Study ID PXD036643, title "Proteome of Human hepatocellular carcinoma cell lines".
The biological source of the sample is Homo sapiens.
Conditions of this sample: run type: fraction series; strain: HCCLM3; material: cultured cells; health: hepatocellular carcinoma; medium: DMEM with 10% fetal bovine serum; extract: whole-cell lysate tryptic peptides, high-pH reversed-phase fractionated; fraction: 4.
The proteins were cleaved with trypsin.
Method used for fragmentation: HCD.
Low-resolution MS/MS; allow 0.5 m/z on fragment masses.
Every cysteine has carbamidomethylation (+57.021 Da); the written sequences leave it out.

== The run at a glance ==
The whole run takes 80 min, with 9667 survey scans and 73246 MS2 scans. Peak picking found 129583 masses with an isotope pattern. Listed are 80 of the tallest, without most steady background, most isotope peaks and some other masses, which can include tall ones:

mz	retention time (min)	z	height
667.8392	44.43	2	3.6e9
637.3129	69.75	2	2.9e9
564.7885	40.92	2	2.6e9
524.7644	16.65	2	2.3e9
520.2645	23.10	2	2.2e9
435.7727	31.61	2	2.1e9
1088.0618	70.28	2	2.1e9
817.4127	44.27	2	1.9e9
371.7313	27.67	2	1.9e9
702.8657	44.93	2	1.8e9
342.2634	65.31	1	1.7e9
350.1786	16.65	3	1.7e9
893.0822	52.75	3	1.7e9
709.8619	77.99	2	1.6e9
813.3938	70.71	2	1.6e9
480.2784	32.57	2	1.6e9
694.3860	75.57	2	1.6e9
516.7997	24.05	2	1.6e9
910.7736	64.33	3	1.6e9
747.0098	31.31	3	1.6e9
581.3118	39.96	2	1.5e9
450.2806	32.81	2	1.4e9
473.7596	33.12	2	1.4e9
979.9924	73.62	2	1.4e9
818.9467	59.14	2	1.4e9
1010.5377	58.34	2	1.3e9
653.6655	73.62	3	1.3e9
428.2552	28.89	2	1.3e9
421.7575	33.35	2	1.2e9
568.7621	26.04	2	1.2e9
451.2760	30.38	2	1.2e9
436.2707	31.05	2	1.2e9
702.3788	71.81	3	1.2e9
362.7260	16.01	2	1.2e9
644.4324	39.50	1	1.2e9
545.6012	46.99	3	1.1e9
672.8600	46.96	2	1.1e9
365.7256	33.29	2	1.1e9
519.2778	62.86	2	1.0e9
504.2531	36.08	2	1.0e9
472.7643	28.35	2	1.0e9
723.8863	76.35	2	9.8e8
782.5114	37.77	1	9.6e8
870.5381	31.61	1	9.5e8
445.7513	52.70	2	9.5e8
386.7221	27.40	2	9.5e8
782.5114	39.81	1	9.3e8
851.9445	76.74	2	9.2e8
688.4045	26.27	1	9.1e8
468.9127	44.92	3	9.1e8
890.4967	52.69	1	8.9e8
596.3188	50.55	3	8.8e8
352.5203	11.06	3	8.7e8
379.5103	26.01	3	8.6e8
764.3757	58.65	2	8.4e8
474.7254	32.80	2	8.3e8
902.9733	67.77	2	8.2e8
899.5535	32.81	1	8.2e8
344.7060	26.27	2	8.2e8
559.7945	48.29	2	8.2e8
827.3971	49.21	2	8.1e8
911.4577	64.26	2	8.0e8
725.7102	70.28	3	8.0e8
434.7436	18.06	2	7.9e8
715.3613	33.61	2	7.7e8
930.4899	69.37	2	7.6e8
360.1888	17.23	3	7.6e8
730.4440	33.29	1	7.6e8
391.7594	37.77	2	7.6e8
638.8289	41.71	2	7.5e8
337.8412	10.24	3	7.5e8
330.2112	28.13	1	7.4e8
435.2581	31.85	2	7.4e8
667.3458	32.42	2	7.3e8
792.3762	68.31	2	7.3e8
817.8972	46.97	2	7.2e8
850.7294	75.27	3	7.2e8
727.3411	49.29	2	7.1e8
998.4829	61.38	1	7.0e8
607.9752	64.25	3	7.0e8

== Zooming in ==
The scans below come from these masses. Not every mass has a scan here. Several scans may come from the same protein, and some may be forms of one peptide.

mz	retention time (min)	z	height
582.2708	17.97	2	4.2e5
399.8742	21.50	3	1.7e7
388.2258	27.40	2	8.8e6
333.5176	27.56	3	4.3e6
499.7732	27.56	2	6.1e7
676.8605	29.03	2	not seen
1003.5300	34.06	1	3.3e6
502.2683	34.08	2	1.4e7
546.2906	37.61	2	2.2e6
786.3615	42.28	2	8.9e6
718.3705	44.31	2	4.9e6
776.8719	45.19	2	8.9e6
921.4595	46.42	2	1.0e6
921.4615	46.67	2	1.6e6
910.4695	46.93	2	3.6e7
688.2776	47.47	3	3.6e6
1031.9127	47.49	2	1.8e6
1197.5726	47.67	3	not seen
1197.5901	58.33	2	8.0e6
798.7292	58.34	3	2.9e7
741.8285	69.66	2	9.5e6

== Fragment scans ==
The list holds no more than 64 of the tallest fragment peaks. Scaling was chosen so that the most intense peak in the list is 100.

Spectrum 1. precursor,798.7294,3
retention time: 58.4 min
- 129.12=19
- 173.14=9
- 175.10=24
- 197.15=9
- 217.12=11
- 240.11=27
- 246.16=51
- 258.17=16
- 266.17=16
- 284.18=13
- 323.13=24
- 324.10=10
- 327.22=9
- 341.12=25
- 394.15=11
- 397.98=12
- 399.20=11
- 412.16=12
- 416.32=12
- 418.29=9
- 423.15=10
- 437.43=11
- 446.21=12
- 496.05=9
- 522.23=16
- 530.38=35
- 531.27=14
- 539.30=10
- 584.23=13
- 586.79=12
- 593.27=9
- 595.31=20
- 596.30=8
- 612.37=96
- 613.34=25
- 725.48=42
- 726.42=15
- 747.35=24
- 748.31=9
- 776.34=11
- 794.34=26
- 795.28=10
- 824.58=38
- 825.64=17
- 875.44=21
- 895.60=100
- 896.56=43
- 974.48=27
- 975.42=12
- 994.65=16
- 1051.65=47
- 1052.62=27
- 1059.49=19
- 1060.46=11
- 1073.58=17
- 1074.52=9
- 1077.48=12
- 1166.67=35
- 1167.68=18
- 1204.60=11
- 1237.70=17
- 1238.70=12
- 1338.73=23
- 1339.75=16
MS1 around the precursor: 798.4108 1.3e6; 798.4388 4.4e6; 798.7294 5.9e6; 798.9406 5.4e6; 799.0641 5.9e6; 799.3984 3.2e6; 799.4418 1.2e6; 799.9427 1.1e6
Peptide: NGNHVANSPVSIMVVQSEIGDAR
Confidence: 0.99
Close rivals: nothing close
Source protein: Filamin-B (FLNB, O75369)
Peak annotations:
| m/z | ion |
|---|---|
| 246.16 | y2 |
| 824.58 | b16++ |
| 530.38 | b11-H2O++ |
| 974.48 | y9 |
| 794.34 | b8 |
| 747.35 | y7 |
| 175.10 | y1 |
| 875.44 | y8 |
| 1059.49 | b11-H2O |
| 1073.58 | y10 |
| 266.17 | y5++ |
| 522.23 | b5 |
| 258.17 | a3 |
| 531.27 | y5 |
| 1077.48 | b11 |
| 446.21 | b9++ |
| 586.79 | b12-H2O++ |
| 975.42 | y9 isotope |
| 1060.46 | b11-H2O isotope |
| 1204.60 | y11 |
| 776.34 | b8-H2O |
| 423.15 | b4 |
| 795.28 | b8 isotope |
| 539.30 | b11++ |
| 748.31 | y7 isotope |
| 593.27 | b6 |
| 1074.52 | y10 isotope |
| 418.29 | y4 |

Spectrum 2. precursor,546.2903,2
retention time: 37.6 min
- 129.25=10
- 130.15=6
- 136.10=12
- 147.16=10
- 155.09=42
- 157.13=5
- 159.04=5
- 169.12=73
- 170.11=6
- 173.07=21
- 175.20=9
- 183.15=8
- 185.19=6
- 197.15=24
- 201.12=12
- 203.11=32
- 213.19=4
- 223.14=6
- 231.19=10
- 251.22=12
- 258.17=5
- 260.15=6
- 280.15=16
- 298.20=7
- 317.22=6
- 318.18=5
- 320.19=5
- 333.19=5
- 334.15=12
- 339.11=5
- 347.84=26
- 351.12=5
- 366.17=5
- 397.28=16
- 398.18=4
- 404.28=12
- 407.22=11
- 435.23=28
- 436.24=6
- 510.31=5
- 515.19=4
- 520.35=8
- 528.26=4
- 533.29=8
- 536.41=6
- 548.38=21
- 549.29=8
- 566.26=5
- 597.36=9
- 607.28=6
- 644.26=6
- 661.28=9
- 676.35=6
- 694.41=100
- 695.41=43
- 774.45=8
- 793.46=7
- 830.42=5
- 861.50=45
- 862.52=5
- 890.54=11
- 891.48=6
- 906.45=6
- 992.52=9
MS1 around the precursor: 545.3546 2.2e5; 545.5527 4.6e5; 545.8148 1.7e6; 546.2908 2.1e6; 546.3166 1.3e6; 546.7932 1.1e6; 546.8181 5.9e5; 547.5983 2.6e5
Peptide: VMSLQESGLK
Confidence: 0.99
Close rivals: nothing close
Source protein: Filamin-B (FLNB, O75369)
Peak annotations:
| m/z | ion |
|---|---|
| 861.50 | y8 |
| 203.11 | a2 |
| 404.28 | y4 |
| 147.16 | y1 |
| 231.19 | b2 |
| 992.52 | y9 |
| 661.28 | y6 |
| 774.45 | y7 |
| 533.29 | y5 |
| 317.22 | y3 |
| 644.26 | y6-NH3 |
| 260.15 | y2 |
| 862.52 | y8 isotope |
| 318.18 | b3 |
| 213.19 | b2-H2O |

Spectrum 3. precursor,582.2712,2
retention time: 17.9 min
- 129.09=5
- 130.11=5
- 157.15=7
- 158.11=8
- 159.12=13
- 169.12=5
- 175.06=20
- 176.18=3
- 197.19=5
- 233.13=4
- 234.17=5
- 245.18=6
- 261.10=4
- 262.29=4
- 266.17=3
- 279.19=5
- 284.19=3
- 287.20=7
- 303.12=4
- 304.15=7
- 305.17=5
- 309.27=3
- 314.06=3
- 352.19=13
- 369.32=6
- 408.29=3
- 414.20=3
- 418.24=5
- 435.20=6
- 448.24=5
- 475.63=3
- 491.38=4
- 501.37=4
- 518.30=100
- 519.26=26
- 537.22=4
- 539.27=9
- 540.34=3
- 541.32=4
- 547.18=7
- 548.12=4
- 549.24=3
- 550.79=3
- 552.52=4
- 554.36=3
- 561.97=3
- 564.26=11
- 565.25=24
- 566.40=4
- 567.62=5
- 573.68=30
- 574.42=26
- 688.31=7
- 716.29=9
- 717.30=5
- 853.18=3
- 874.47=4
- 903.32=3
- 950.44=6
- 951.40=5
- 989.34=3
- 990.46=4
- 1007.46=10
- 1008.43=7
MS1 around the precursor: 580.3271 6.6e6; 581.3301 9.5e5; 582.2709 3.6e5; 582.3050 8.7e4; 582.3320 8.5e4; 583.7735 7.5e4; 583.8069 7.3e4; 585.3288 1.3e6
Peptide: RGPSSCAWSR
Confidence: 0.99
Close rivals: nothing close
Source protein: AP-4 complex accessory subunit Tepsin (TEPSIN, Q96N21)
Peak annotations:
| m/z | ion |
|---|---|
| 573.68 | p-H2O++ |
| 519.26 | y4 |
| 175.06 | y1 |
| 159.12 | immonium W |
| 1007.46 | y9 |
| 716.29 | b7 |
| 158.11 | y1-NH3 |
| 688.31 | a7 |
| 157.15 | y1-H2O |
| 1008.43 | y9 isotope |
| 950.44 | y8 |
| 245.18 | y2-NH3 |
| 197.19 | b2-NH3 |
| 951.40 | y8 isotope |
| 129.09 | a1 |
| 448.24 | y3 |
| 717.30 | b7 isotope |
| 262.29 | y2 |
| 990.46 | y9-NH3 |

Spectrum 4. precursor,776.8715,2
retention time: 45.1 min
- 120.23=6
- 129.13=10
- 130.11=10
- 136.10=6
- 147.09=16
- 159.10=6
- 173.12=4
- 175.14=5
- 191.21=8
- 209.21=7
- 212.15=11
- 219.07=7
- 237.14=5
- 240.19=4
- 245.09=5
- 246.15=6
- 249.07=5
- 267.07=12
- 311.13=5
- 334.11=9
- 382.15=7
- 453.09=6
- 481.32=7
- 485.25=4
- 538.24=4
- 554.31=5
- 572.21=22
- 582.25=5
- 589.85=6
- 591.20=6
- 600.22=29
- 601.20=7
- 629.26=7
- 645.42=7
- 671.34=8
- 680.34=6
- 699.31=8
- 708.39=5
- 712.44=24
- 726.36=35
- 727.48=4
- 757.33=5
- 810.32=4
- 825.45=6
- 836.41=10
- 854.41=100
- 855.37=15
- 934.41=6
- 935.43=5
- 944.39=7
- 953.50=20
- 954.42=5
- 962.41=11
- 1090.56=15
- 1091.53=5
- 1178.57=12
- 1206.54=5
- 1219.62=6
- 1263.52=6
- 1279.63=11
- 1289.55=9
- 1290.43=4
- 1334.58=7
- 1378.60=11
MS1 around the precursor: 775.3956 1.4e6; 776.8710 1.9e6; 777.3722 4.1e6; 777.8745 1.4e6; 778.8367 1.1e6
Peptide: none found

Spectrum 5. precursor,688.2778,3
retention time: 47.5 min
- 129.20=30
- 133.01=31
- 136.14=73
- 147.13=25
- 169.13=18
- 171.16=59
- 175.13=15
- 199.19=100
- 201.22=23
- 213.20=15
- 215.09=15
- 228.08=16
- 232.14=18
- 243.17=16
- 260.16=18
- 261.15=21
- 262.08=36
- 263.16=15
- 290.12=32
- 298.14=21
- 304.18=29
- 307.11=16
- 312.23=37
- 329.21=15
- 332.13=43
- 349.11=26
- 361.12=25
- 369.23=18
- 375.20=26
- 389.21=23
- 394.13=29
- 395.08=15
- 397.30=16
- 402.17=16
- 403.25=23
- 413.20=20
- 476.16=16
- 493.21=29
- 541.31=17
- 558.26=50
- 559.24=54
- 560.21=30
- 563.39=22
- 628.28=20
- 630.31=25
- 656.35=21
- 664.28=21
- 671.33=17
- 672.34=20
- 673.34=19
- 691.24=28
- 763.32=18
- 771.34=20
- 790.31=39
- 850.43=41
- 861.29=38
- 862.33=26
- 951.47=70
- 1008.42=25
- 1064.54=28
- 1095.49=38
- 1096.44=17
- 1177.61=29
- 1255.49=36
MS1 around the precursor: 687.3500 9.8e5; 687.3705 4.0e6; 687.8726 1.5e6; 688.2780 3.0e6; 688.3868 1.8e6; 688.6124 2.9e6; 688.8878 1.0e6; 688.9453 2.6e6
Peptide: QGYACEVCSFACHVSCK
Confidence: 0.99
Close rivals: nothing close
Source protein: Serine/threonine-protein kinase MRCK beta (CDC42BPB, Q9Y5S2)
Peak annotations:
| m/z | ion |
|---|---|
| 136.14 | immonium Y |
| 332.13 | b3-NH3 |
| 790.31 | y6 |
| 861.29 | y7 |
| 1095.49 | y9 |
| 1255.49 | y10 |
| 290.12 | y2-NH3 |
| 493.21 | y4 |
| 394.13 | y3 |
| 691.24 | b6-H2O |
| 349.11 | b3 |
| 862.33 | y7 isotope |
| 147.13 | y1 |
| 1008.42 | y8 |
| 630.31 | y5 |
| 628.28 | y10++ or b11-H2O++ |
| 169.13 | b2-NH3 |
| 1096.44 | y9 isotope |
| 402.17 | b4-H2O |
| 307.11 | y2 |
| 476.16 | y4-NH3 or b8-H2O++ |

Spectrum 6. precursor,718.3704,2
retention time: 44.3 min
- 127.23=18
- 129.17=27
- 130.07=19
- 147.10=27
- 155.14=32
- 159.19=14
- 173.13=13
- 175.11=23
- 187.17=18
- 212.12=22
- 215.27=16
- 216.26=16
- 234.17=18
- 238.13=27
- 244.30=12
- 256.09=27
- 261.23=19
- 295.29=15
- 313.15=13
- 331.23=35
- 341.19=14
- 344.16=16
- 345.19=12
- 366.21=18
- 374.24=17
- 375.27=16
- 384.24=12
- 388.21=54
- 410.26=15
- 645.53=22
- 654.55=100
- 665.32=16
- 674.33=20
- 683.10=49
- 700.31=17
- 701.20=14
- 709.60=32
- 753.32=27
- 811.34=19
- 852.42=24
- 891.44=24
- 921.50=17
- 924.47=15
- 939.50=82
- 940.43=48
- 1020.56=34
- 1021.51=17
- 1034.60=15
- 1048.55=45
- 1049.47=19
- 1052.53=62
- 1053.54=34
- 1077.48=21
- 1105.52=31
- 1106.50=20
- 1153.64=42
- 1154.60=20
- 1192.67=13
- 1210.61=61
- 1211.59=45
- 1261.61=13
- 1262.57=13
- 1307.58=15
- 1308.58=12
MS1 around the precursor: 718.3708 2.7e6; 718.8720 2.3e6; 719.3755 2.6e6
Peptide: AGPGTLSVTIEGPSK with a sodium ion in place of a proton (+21.982 Da); the site is not settled
Confidence: 0.90
Close rivals: nothing close
Source protein: Filamin-B (FLNB, O75369)
Peak annotations:
| m/z | ion |
|---|---|
| 654.55 | y13++ |
| 939.50 | y9 |
| 1052.53 | y10 |
| 1210.61 | y12 |
| 388.21 | y4 |
| 683.10 | y14++ |
| 940.43 | y9 isotope |
| 1048.55 | b11 |
| 1211.59 | y12 isotope |
| 1153.64 | y11 |
| 331.23 | y3 |
| 1053.54 | y10 isotope |
| 709.60 | p-H2O++ |
| 1105.52 | b12 |
| 129.17 | b2 or y1-H2O |
| 147.10 | y1 |
| 753.32 | y7 |
| 852.42 | y8 |
| 1106.50 | b12 isotope |
| 1154.60 | y11 isotope |
| 1049.47 | b11 isotope |
| 234.17 | y2 |
| 366.21 | b5-H2O |
| 665.32 | b8-H2O |
| 1307.58 | y13 |
| 313.15 | y3-H2O |
| 1261.61 | a14 |
| 1308.58 | y13 isotope |
| 384.24 | b5 |

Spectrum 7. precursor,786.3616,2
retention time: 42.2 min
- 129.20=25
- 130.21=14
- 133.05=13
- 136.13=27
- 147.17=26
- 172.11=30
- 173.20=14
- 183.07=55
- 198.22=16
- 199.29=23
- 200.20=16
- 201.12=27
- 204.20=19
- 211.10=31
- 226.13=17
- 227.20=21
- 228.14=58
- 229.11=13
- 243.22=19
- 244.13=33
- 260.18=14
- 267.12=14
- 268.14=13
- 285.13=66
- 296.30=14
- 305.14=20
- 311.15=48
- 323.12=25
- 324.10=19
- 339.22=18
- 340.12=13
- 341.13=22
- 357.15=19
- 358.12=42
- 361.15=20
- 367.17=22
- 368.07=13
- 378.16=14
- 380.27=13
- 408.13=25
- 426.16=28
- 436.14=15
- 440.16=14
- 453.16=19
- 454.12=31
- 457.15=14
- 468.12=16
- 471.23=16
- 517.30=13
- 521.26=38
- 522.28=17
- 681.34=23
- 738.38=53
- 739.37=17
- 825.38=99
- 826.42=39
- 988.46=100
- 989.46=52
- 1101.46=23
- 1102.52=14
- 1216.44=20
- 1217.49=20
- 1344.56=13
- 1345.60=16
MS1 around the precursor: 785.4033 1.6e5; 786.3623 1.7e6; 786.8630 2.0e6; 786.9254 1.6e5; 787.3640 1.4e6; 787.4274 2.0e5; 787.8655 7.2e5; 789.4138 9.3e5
Peptide: LNGADIYSGCCTLK
Confidence: 0.99
Close rivals: nothing close
Source protein: Heterogeneous nuclear ribonucleoprotein L (HNRNPL, P14866)
Peak annotations:
| m/z | ion |
|---|---|
| 988.46 | y8 |
| 825.38 | y7 |
| 285.13 | b3 |
| 228.14 | b2 |
| 738.38 | y6 |
| 989.46 | y8 isotope |
| 826.42 | y7 isotope |
| 521.26 | y4 |
| 454.12 | b5-NH3 |
| 211.10 | b2-NH3 |
| 136.13 | immonium Y |
| 147.17 | y1 |
| 129.20 | y1-H2O |
| 1101.46 | y9 |
| 681.34 | y5 |
| 361.15 | y3 |
| 1216.44 | y10 |
| 243.22 | y2-NH3 |
| 453.16 | b5-H2O |
| 339.22 | b4-NH3 |
| 522.28 | y4 isotope |
| 739.37 | y6 isotope |
| 471.23 | b5 |
| 267.12 | b3-H2O |
| 260.18 | y2 |
| 1102.52 | y9 isotope |
| 1344.56 | y12 |

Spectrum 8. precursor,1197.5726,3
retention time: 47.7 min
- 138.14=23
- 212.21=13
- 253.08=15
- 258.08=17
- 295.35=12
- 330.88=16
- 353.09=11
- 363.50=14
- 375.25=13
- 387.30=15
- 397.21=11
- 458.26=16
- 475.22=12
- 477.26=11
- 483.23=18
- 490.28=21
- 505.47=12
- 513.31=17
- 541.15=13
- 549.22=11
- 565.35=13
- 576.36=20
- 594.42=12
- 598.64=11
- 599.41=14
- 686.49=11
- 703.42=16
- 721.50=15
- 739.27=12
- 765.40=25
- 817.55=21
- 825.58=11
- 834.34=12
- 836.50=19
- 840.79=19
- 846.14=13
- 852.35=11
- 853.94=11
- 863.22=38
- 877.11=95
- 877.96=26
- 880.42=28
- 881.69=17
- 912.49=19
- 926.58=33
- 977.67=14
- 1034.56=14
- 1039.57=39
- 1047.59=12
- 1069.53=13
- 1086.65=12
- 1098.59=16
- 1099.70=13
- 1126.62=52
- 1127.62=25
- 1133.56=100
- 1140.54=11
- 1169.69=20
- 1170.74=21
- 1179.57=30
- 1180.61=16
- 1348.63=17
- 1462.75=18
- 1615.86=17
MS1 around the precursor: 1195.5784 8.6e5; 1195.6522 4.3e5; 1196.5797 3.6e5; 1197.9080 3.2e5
Peptide: TERPVNSAALSPNYDHVVLGGGQEAM[Oxidation]DVTTTSTR isolated at M+1
Confidence: 0.80
Close rivals: TERPVNSAALSPNYDHVVLGGGQ[Deamidated]EAM[Oxidation]DVTTTSTR, 0.05
Source protein: Eukaryotic translation initiation factor 3 subunit I (EIF3I, Q13347)
Peak annotations for the leading candidate:
| m/z | ion |
|---|---|
| 1133.56 | b33-H2O+++ or b33-NH3+++ |
| 877.11 | b16++ |
| 1126.62 | b11 |
| 1039.57 | b10 |
| 926.58 | b17++ or b9 |
| 880.42 | y8 |
| 765.40 | y7 |
| 1127.62 | b11 isotope |
| 912.49 | y26+++ |
| 1462.75 | b28++ |
| 1615.86 | b15 |
| 1098.59 | y10 or a11 |
| 387.30 | b3 |
| 565.35 | y5 |

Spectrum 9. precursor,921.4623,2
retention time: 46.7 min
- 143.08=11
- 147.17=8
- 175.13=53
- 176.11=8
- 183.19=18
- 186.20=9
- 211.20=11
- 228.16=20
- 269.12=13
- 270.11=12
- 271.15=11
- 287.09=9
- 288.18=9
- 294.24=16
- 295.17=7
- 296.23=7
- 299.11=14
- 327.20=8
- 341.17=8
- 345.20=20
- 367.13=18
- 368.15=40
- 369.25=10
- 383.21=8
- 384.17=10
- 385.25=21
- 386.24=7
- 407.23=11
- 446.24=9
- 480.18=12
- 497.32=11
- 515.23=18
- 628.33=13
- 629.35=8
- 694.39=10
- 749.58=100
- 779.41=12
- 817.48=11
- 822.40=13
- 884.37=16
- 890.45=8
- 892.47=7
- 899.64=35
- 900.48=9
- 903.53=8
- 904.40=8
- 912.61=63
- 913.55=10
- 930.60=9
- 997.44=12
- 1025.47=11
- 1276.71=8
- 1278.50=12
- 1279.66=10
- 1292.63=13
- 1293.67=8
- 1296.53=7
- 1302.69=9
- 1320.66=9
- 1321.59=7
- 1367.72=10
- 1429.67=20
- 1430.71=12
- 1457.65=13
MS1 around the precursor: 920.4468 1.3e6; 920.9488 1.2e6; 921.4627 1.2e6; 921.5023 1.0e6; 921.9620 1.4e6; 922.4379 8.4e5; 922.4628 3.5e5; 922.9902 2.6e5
Peptide: AASDIAMTELPPTHPIR + a sodium ion in place of a proton (+21.982 Da) (site open)
Confidence: 0.90
Close rivals: nothing close
Source protein: 14-3-3 protein epsilon (YWHAE, P62258)
Peak annotations:
| m/z | ion |
|---|---|
| 912.61 | p-H2O++ |
| 175.13 | y1 |
| 368.15 | y3-NH3 |
| 385.25 | y3 |
| 1429.67 | a14 |
| 367.13 | b4 |
| 884.37 | a9 |
| 1292.63 | a13 |
| 1457.65 | b14 |
| 480.18 | b5 |
| 997.44 | a10 |
| 817.48 | y7 |
| 143.08 | b2 |
| 1025.47 | b10 |
| 369.25 | y3-NH3 isotope |
| 1302.69 | b13-H2O |
| 288.18 | y2 |
| 930.60 | y8 |
| 1320.66 | b13 |
| 386.24 | y3 isotope |
| 1321.59 | b13 isotope |

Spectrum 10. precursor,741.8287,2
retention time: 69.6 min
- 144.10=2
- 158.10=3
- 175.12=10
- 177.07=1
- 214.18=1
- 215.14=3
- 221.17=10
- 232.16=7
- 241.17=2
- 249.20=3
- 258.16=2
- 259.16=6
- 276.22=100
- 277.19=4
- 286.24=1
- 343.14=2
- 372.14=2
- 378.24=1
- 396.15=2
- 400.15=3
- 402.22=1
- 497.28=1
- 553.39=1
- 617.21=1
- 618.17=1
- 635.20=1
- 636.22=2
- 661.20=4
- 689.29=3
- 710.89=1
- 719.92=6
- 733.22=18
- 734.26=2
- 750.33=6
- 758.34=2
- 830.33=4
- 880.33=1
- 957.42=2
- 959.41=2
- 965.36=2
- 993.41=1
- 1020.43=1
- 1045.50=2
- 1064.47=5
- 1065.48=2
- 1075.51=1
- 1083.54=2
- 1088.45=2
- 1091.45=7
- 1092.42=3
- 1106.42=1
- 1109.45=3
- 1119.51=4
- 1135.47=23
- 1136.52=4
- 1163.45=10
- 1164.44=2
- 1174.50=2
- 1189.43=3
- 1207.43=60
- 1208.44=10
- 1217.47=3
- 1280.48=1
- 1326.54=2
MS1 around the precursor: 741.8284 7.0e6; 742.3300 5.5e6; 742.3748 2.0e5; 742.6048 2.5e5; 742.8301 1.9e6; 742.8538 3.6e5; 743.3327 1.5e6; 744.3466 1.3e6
Peptide: TFEMSDFIVDTR with a sodium ion in place of a proton (+21.982 Da) (unlocalised)
Confidence: 0.90
Close rivals: nothing close
Source protein: Filamin-B (FLNB, O75369)
Peak annotations:
| m/z | ion |
|---|---|
| 276.22 | y2 |
| 1207.43 | b10 |
| 733.22 | b6 |
| 175.12 | y1 |
| 1208.44 | b10 isotope |
| 221.17 | a2 |
| 750.33 | y6 |
| 259.16 | y2-NH3 |
| 1064.47 | a9 |
| 249.20 | b2 |
| 1092.42 | b9 |
| 1189.43 | b10-H2O |
| 158.10 | y1-NH3 |
| 400.15 | b3 |
| 1217.47 | y10-NH3 |
| 965.36 | a8 |
| 258.16 | y2-H2O |
| 734.26 | b6 isotope |
| 880.33 | b7 |
| 993.41 | b8 |

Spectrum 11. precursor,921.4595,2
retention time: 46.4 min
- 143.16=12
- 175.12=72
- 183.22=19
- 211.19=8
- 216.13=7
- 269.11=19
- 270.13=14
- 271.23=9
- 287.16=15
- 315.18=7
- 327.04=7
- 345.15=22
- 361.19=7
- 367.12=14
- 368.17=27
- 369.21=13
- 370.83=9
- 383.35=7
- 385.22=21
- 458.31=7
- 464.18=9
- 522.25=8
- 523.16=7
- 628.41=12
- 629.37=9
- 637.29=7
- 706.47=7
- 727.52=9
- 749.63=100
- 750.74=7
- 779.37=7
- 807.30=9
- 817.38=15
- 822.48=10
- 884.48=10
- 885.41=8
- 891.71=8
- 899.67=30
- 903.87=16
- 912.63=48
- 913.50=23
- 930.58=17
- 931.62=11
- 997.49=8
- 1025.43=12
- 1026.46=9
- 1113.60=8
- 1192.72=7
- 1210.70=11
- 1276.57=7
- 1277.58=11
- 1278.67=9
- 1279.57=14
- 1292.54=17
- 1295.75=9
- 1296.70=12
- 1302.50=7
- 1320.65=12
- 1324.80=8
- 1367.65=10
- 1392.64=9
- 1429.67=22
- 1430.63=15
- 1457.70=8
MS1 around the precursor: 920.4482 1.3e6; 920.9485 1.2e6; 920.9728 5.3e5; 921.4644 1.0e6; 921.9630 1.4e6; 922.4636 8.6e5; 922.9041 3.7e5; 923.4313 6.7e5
Peptide: unidentified

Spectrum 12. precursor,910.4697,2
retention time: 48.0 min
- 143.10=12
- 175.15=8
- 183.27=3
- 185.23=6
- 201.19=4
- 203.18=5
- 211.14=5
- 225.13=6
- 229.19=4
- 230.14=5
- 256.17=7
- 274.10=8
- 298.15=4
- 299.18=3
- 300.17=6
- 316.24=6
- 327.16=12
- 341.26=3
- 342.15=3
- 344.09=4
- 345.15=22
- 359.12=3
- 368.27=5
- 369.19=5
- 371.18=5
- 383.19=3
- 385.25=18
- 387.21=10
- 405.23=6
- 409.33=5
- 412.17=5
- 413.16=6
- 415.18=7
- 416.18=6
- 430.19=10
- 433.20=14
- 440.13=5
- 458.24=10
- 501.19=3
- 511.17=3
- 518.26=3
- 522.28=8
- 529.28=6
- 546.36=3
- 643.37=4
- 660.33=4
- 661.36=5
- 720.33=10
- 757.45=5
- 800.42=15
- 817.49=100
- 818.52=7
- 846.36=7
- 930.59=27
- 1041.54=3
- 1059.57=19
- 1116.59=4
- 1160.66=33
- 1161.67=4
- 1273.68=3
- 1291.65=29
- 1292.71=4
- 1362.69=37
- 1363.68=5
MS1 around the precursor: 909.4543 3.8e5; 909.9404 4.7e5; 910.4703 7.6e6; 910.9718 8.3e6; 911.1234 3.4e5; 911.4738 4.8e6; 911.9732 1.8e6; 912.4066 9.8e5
Relative to scan 9, the neutral mass is about 21.99 Da lighter. Shared peaks include scan 9's b2, y1, y3, y7 and y8. Moved by the same mass: scan 9's b4 to 345.15, b5 to 458.24.
Peptide: AASDIAMTELPPTHPIR
Confidence: 0.99
Close rivals: nothing close
Source protein: 14-3-3 protein epsilon (YWHAE, P62258)
Peak annotations:
| m/z | ion |
|---|---|
| 817.49 | y7 |
| 1362.69 | y12 |
| 1160.66 | y10 |
| 1291.65 | y11 |
| 930.59 | y8 |
| 345.15 | b4 |
| 1059.57 | y9 |
| 385.25 | y3 |
| 800.42 | y7-NH3 |
| 143.10 | b2 |
| 327.16 | b4-H2O |
| 458.24 | b5 |
| 430.19 | a5 |
| 720.33 | y6 |
| 175.15 | y1 |
| 522.28 | y4 |
| 818.52 | y7 isotope |
| 529.28 | b6 |
| 440.13 | b5-H2O |
| 368.27 | y3-NH3 |
| 230.14 | b3 |
| 1363.68 | y12 isotope |
| 1161.67 | y10 isotope |
| 660.33 | b7 |
| 1292.71 | y11 isotope |
| 511.17 | b6-H2O |
| 1041.54 | y9-H2O |
| 1273.68 | y11-H2O |
| 501.19 | a6 |

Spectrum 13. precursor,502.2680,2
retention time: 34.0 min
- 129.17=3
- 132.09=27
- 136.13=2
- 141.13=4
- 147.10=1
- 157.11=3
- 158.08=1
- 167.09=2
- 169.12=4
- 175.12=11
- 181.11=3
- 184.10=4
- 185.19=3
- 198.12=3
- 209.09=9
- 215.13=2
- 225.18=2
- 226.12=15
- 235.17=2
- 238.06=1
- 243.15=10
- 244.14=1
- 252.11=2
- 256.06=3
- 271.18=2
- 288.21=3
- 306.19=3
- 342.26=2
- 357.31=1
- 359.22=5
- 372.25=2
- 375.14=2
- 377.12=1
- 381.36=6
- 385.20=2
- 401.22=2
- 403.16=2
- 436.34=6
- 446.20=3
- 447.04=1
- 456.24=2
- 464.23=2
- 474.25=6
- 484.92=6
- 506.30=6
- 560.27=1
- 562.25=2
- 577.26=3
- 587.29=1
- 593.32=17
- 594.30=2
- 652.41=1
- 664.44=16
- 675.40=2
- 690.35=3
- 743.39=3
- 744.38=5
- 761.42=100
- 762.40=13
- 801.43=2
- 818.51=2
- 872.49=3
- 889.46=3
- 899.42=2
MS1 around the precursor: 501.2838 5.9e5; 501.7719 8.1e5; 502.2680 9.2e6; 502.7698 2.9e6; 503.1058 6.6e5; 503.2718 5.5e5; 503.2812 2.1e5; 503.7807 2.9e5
Peptide: NQPASFAIR
Confidence: 0.99
Close rivals: nothing close
Source protein: Filamin-B (FLNB, O75369)
Peak annotations:
| m/z | ion |
|---|---|
| 761.42 | y7 |
| 593.32 | y5 |
| 664.44 | y6 |
| 226.12 | b2-NH3 |
| 762.40 | y7 isotope |
| 175.12 | y1 |
| 243.15 | b2 |
| 506.30 | y4 |
| 381.36 | y7++ |
| 359.22 | y3 |
| 744.38 | y7-NH3 |
| 288.21 | y2 |
| 743.39 | y7-H2O |
| 889.46 | y8 |
| 157.11 | y1-H2O |
| 872.49 | y8-NH3 |
| 342.26 | y3-NH3 |
| 215.13 | a2 |
| 594.30 | y5 isotope |

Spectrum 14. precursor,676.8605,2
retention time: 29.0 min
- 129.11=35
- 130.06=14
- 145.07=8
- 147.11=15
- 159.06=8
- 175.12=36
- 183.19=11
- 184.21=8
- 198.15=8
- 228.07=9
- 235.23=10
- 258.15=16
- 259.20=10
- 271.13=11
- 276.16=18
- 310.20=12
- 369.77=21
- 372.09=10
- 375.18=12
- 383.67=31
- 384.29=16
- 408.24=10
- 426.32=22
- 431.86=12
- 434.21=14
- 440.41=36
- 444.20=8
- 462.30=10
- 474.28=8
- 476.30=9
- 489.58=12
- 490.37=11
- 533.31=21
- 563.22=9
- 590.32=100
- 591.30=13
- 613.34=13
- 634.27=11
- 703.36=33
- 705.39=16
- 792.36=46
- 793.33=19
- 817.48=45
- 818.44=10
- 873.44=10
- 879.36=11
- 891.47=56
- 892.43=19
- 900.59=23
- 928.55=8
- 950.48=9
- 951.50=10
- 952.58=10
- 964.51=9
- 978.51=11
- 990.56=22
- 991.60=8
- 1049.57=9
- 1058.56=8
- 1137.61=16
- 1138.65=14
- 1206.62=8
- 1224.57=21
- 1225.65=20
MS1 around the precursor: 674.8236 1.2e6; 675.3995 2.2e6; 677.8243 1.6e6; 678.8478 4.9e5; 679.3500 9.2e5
Peptide: KSFVVSAASATER
Confidence: 0.98
Close rivals: nothing close
Source protein: Pleckstrin homology domain-containing family F member 1 (PLEKHF1, Q96S99)
Peak annotations:
| m/z | ion |
|---|---|
| 891.47 | y9 |
| 792.36 | y8 |
| 175.12 | y1 |
| 990.56 | y10 |
| 1224.57 | y12 |
| 533.31 | a5 |
| 1225.65 | y12 isotope |
| 892.43 | y9 isotope |
| 793.33 | y8 isotope |
| 1137.61 | y11 |
| 705.39 | y7 |
| 1138.65 | y11 isotope |
| 434.21 | a4 |
| 634.27 | y6 |
| 462.30 | b4 |
| 873.44 | y9-H2O |
| 1049.57 | b11 |
| 476.30 | y4 |
| 563.22 | y5 |
| 198.15 | b2-H2O |
| 444.20 | b4-H2O |
| 991.60 | y10 isotope |
| 1206.62 | y12-H2O |

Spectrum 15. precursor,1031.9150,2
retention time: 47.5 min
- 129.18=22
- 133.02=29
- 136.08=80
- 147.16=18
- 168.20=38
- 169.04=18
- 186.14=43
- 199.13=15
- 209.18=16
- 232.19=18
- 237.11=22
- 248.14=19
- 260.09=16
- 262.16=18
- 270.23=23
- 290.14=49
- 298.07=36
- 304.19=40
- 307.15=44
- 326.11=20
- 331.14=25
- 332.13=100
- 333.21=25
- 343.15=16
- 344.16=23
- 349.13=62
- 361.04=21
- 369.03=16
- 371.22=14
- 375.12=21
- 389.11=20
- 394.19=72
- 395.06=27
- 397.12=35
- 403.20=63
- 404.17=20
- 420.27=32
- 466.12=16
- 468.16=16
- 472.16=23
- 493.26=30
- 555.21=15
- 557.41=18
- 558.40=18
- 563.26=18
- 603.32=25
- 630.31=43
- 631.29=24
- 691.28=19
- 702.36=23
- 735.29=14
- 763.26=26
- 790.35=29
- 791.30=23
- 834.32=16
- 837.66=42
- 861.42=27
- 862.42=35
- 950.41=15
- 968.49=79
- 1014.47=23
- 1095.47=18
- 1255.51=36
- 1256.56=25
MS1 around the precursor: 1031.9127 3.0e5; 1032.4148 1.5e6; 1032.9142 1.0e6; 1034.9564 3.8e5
The same neutral mass as scan 5, in a different charge state and at about the same time. Recurring here: scan 5's y1, y2, y3, y4, y5, y7, y9 and y10.
Peptide: QGYACEVCSFACHVSCK
Confidence: 0.99
Close rivals: nothing close
Source protein: Serine/threonine-protein kinase MRCK beta (CDC42BPB, Q9Y5S2)
Peak annotations:
| m/z | ion |
|---|---|
| 332.13 | b3-NH3 |
| 136.08 | immonium Y |
| 394.19 | y3 |
| 403.20 | b4-NH3 |
| 349.13 | b3 |
| 290.14 | y2-NH3 |
| 307.15 | y2 |
| 630.31 | y5 |
| 186.14 | b2 |
| 1255.51 | y10 |
| 420.27 | b4 |
| 493.26 | y4 |
| 790.35 | y6 or b7-H2O |
| 861.42 | y7 |
| 395.06 | y3 isotope |
| 1256.56 | y10 isotope |
| 331.14 | b3-H2O |
| 631.29 | y5 isotope |
| 129.18 | y1-H2O |
| 404.17 | b4-NH3 isotope |
| 691.28 | b6-H2O |
| 147.16 | y1 |
| 1095.47 | y9 |
| 563.26 | b5-NH3 |
| 950.41 | b8-H2O |

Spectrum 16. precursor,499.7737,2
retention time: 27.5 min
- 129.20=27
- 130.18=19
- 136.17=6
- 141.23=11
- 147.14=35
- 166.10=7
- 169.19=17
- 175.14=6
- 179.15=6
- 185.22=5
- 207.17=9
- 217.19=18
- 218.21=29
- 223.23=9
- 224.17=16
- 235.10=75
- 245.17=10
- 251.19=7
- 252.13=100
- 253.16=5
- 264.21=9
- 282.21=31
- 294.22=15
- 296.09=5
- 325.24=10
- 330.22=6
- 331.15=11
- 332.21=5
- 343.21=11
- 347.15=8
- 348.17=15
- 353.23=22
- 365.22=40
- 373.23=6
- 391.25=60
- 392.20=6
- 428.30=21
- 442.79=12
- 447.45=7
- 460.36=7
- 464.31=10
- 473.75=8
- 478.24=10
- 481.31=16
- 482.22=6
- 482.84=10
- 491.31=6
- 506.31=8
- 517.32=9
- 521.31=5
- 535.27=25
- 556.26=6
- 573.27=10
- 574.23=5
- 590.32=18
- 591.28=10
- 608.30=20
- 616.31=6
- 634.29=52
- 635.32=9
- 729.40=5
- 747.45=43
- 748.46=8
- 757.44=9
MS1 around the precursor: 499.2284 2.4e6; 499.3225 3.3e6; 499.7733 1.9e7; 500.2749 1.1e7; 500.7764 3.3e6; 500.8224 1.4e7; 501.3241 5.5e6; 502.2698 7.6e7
Peptide: NHIVGSPFK
Confidence: 0.99
Close rivals: nothing close
Source protein: Filamin-B (FLNB, O75369)
Peak annotations:
| m/z | ion |
|---|---|
| 252.13 | b2 |
| 235.10 | b2-NH3 |
| 391.25 | y3 |
| 634.29 | y6 |
| 747.45 | y7 |
| 365.22 | b3 |
| 147.14 | y1 |
| 129.20 | y1-H2O |
| 535.27 | y5 |
| 608.30 | b6 |
| 590.32 | b6-H2O |
| 224.17 | a2 |
| 294.22 | y2 |
| 348.17 | b3-NH3 |
| 442.79 | y8++ |
| 478.24 | y4 |
| 464.31 | b4 |
| 635.32 | y6 isotope |
| 517.32 | y5-H2O |
| 748.46 | y7 isotope |
| 347.15 | b3-H2O |
| 460.36 | y4-H2O |
| 373.23 | y3-H2O |
| 616.31 | y6-H2O |
| 392.20 | y3 isotope |
| 521.31 | b5 |
| 729.40 | y7-H2O |

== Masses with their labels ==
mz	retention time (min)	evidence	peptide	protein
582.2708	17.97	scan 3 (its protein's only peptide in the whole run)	RGPSSCAWSR	TEPSIN (rests on one peptide)
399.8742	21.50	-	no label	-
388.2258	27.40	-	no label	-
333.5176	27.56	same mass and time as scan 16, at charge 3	NHIVGSPFK	FLNB
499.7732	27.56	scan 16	NHIVGSPFK	FLNB
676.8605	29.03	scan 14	KSFVVSAASATER	PLEKHF1
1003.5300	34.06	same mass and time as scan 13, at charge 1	NQPASFAIR	FLNB
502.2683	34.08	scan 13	NQPASFAIR	FLNB
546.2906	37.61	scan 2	VMSLQESGLK	FLNB
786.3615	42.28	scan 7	LNGADIYSGCCTLK	HNRNPL
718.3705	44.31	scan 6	AGPGTLSVTIEGPSK and a sodium ion in place of a proton (+21.982 Da), position not fixed by the fragments	FLNB
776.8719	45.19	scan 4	no label	-
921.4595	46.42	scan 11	no label	-
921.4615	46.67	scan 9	AASDIAMTELPPTHPIR, carrying a sodium ion in place of a proton (+21.982 Da) at an undetermined site	YWHAE
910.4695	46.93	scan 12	AASDIAMTELPPTHPIR	YWHAE
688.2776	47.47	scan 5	QGYACEVCSFACHVSCK	CDC42BPB
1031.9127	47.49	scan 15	QGYACEVCSFACHVSCK	CDC42BPB
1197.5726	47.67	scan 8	TERPVNSAALSPNYDHVVLGGGQEAM[Oxidation]DVTTTSTR isolated at M+1 (modification uncertain)	EIF3I
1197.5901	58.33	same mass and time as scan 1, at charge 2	NGNHVANSPVSIMVVQSEIGDAR	FLNB
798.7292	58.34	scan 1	NGNHVANSPVSIMVVQSEIGDAR	FLNB
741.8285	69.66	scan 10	TFEMSDFIVDTR plus a sodium ion in place of a proton (+21.982 Da), site not determined	FLNB

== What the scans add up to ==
- Scans 1, 2, 6, 10, 13 and 16: 6 peptides of Filamin-B (FLNB, O75369). These scans cover residues 1981-2003, 2017-2028, 2292-2301, 2303-2311, 2412-2426 and 2460-2468 of its 2602 residues.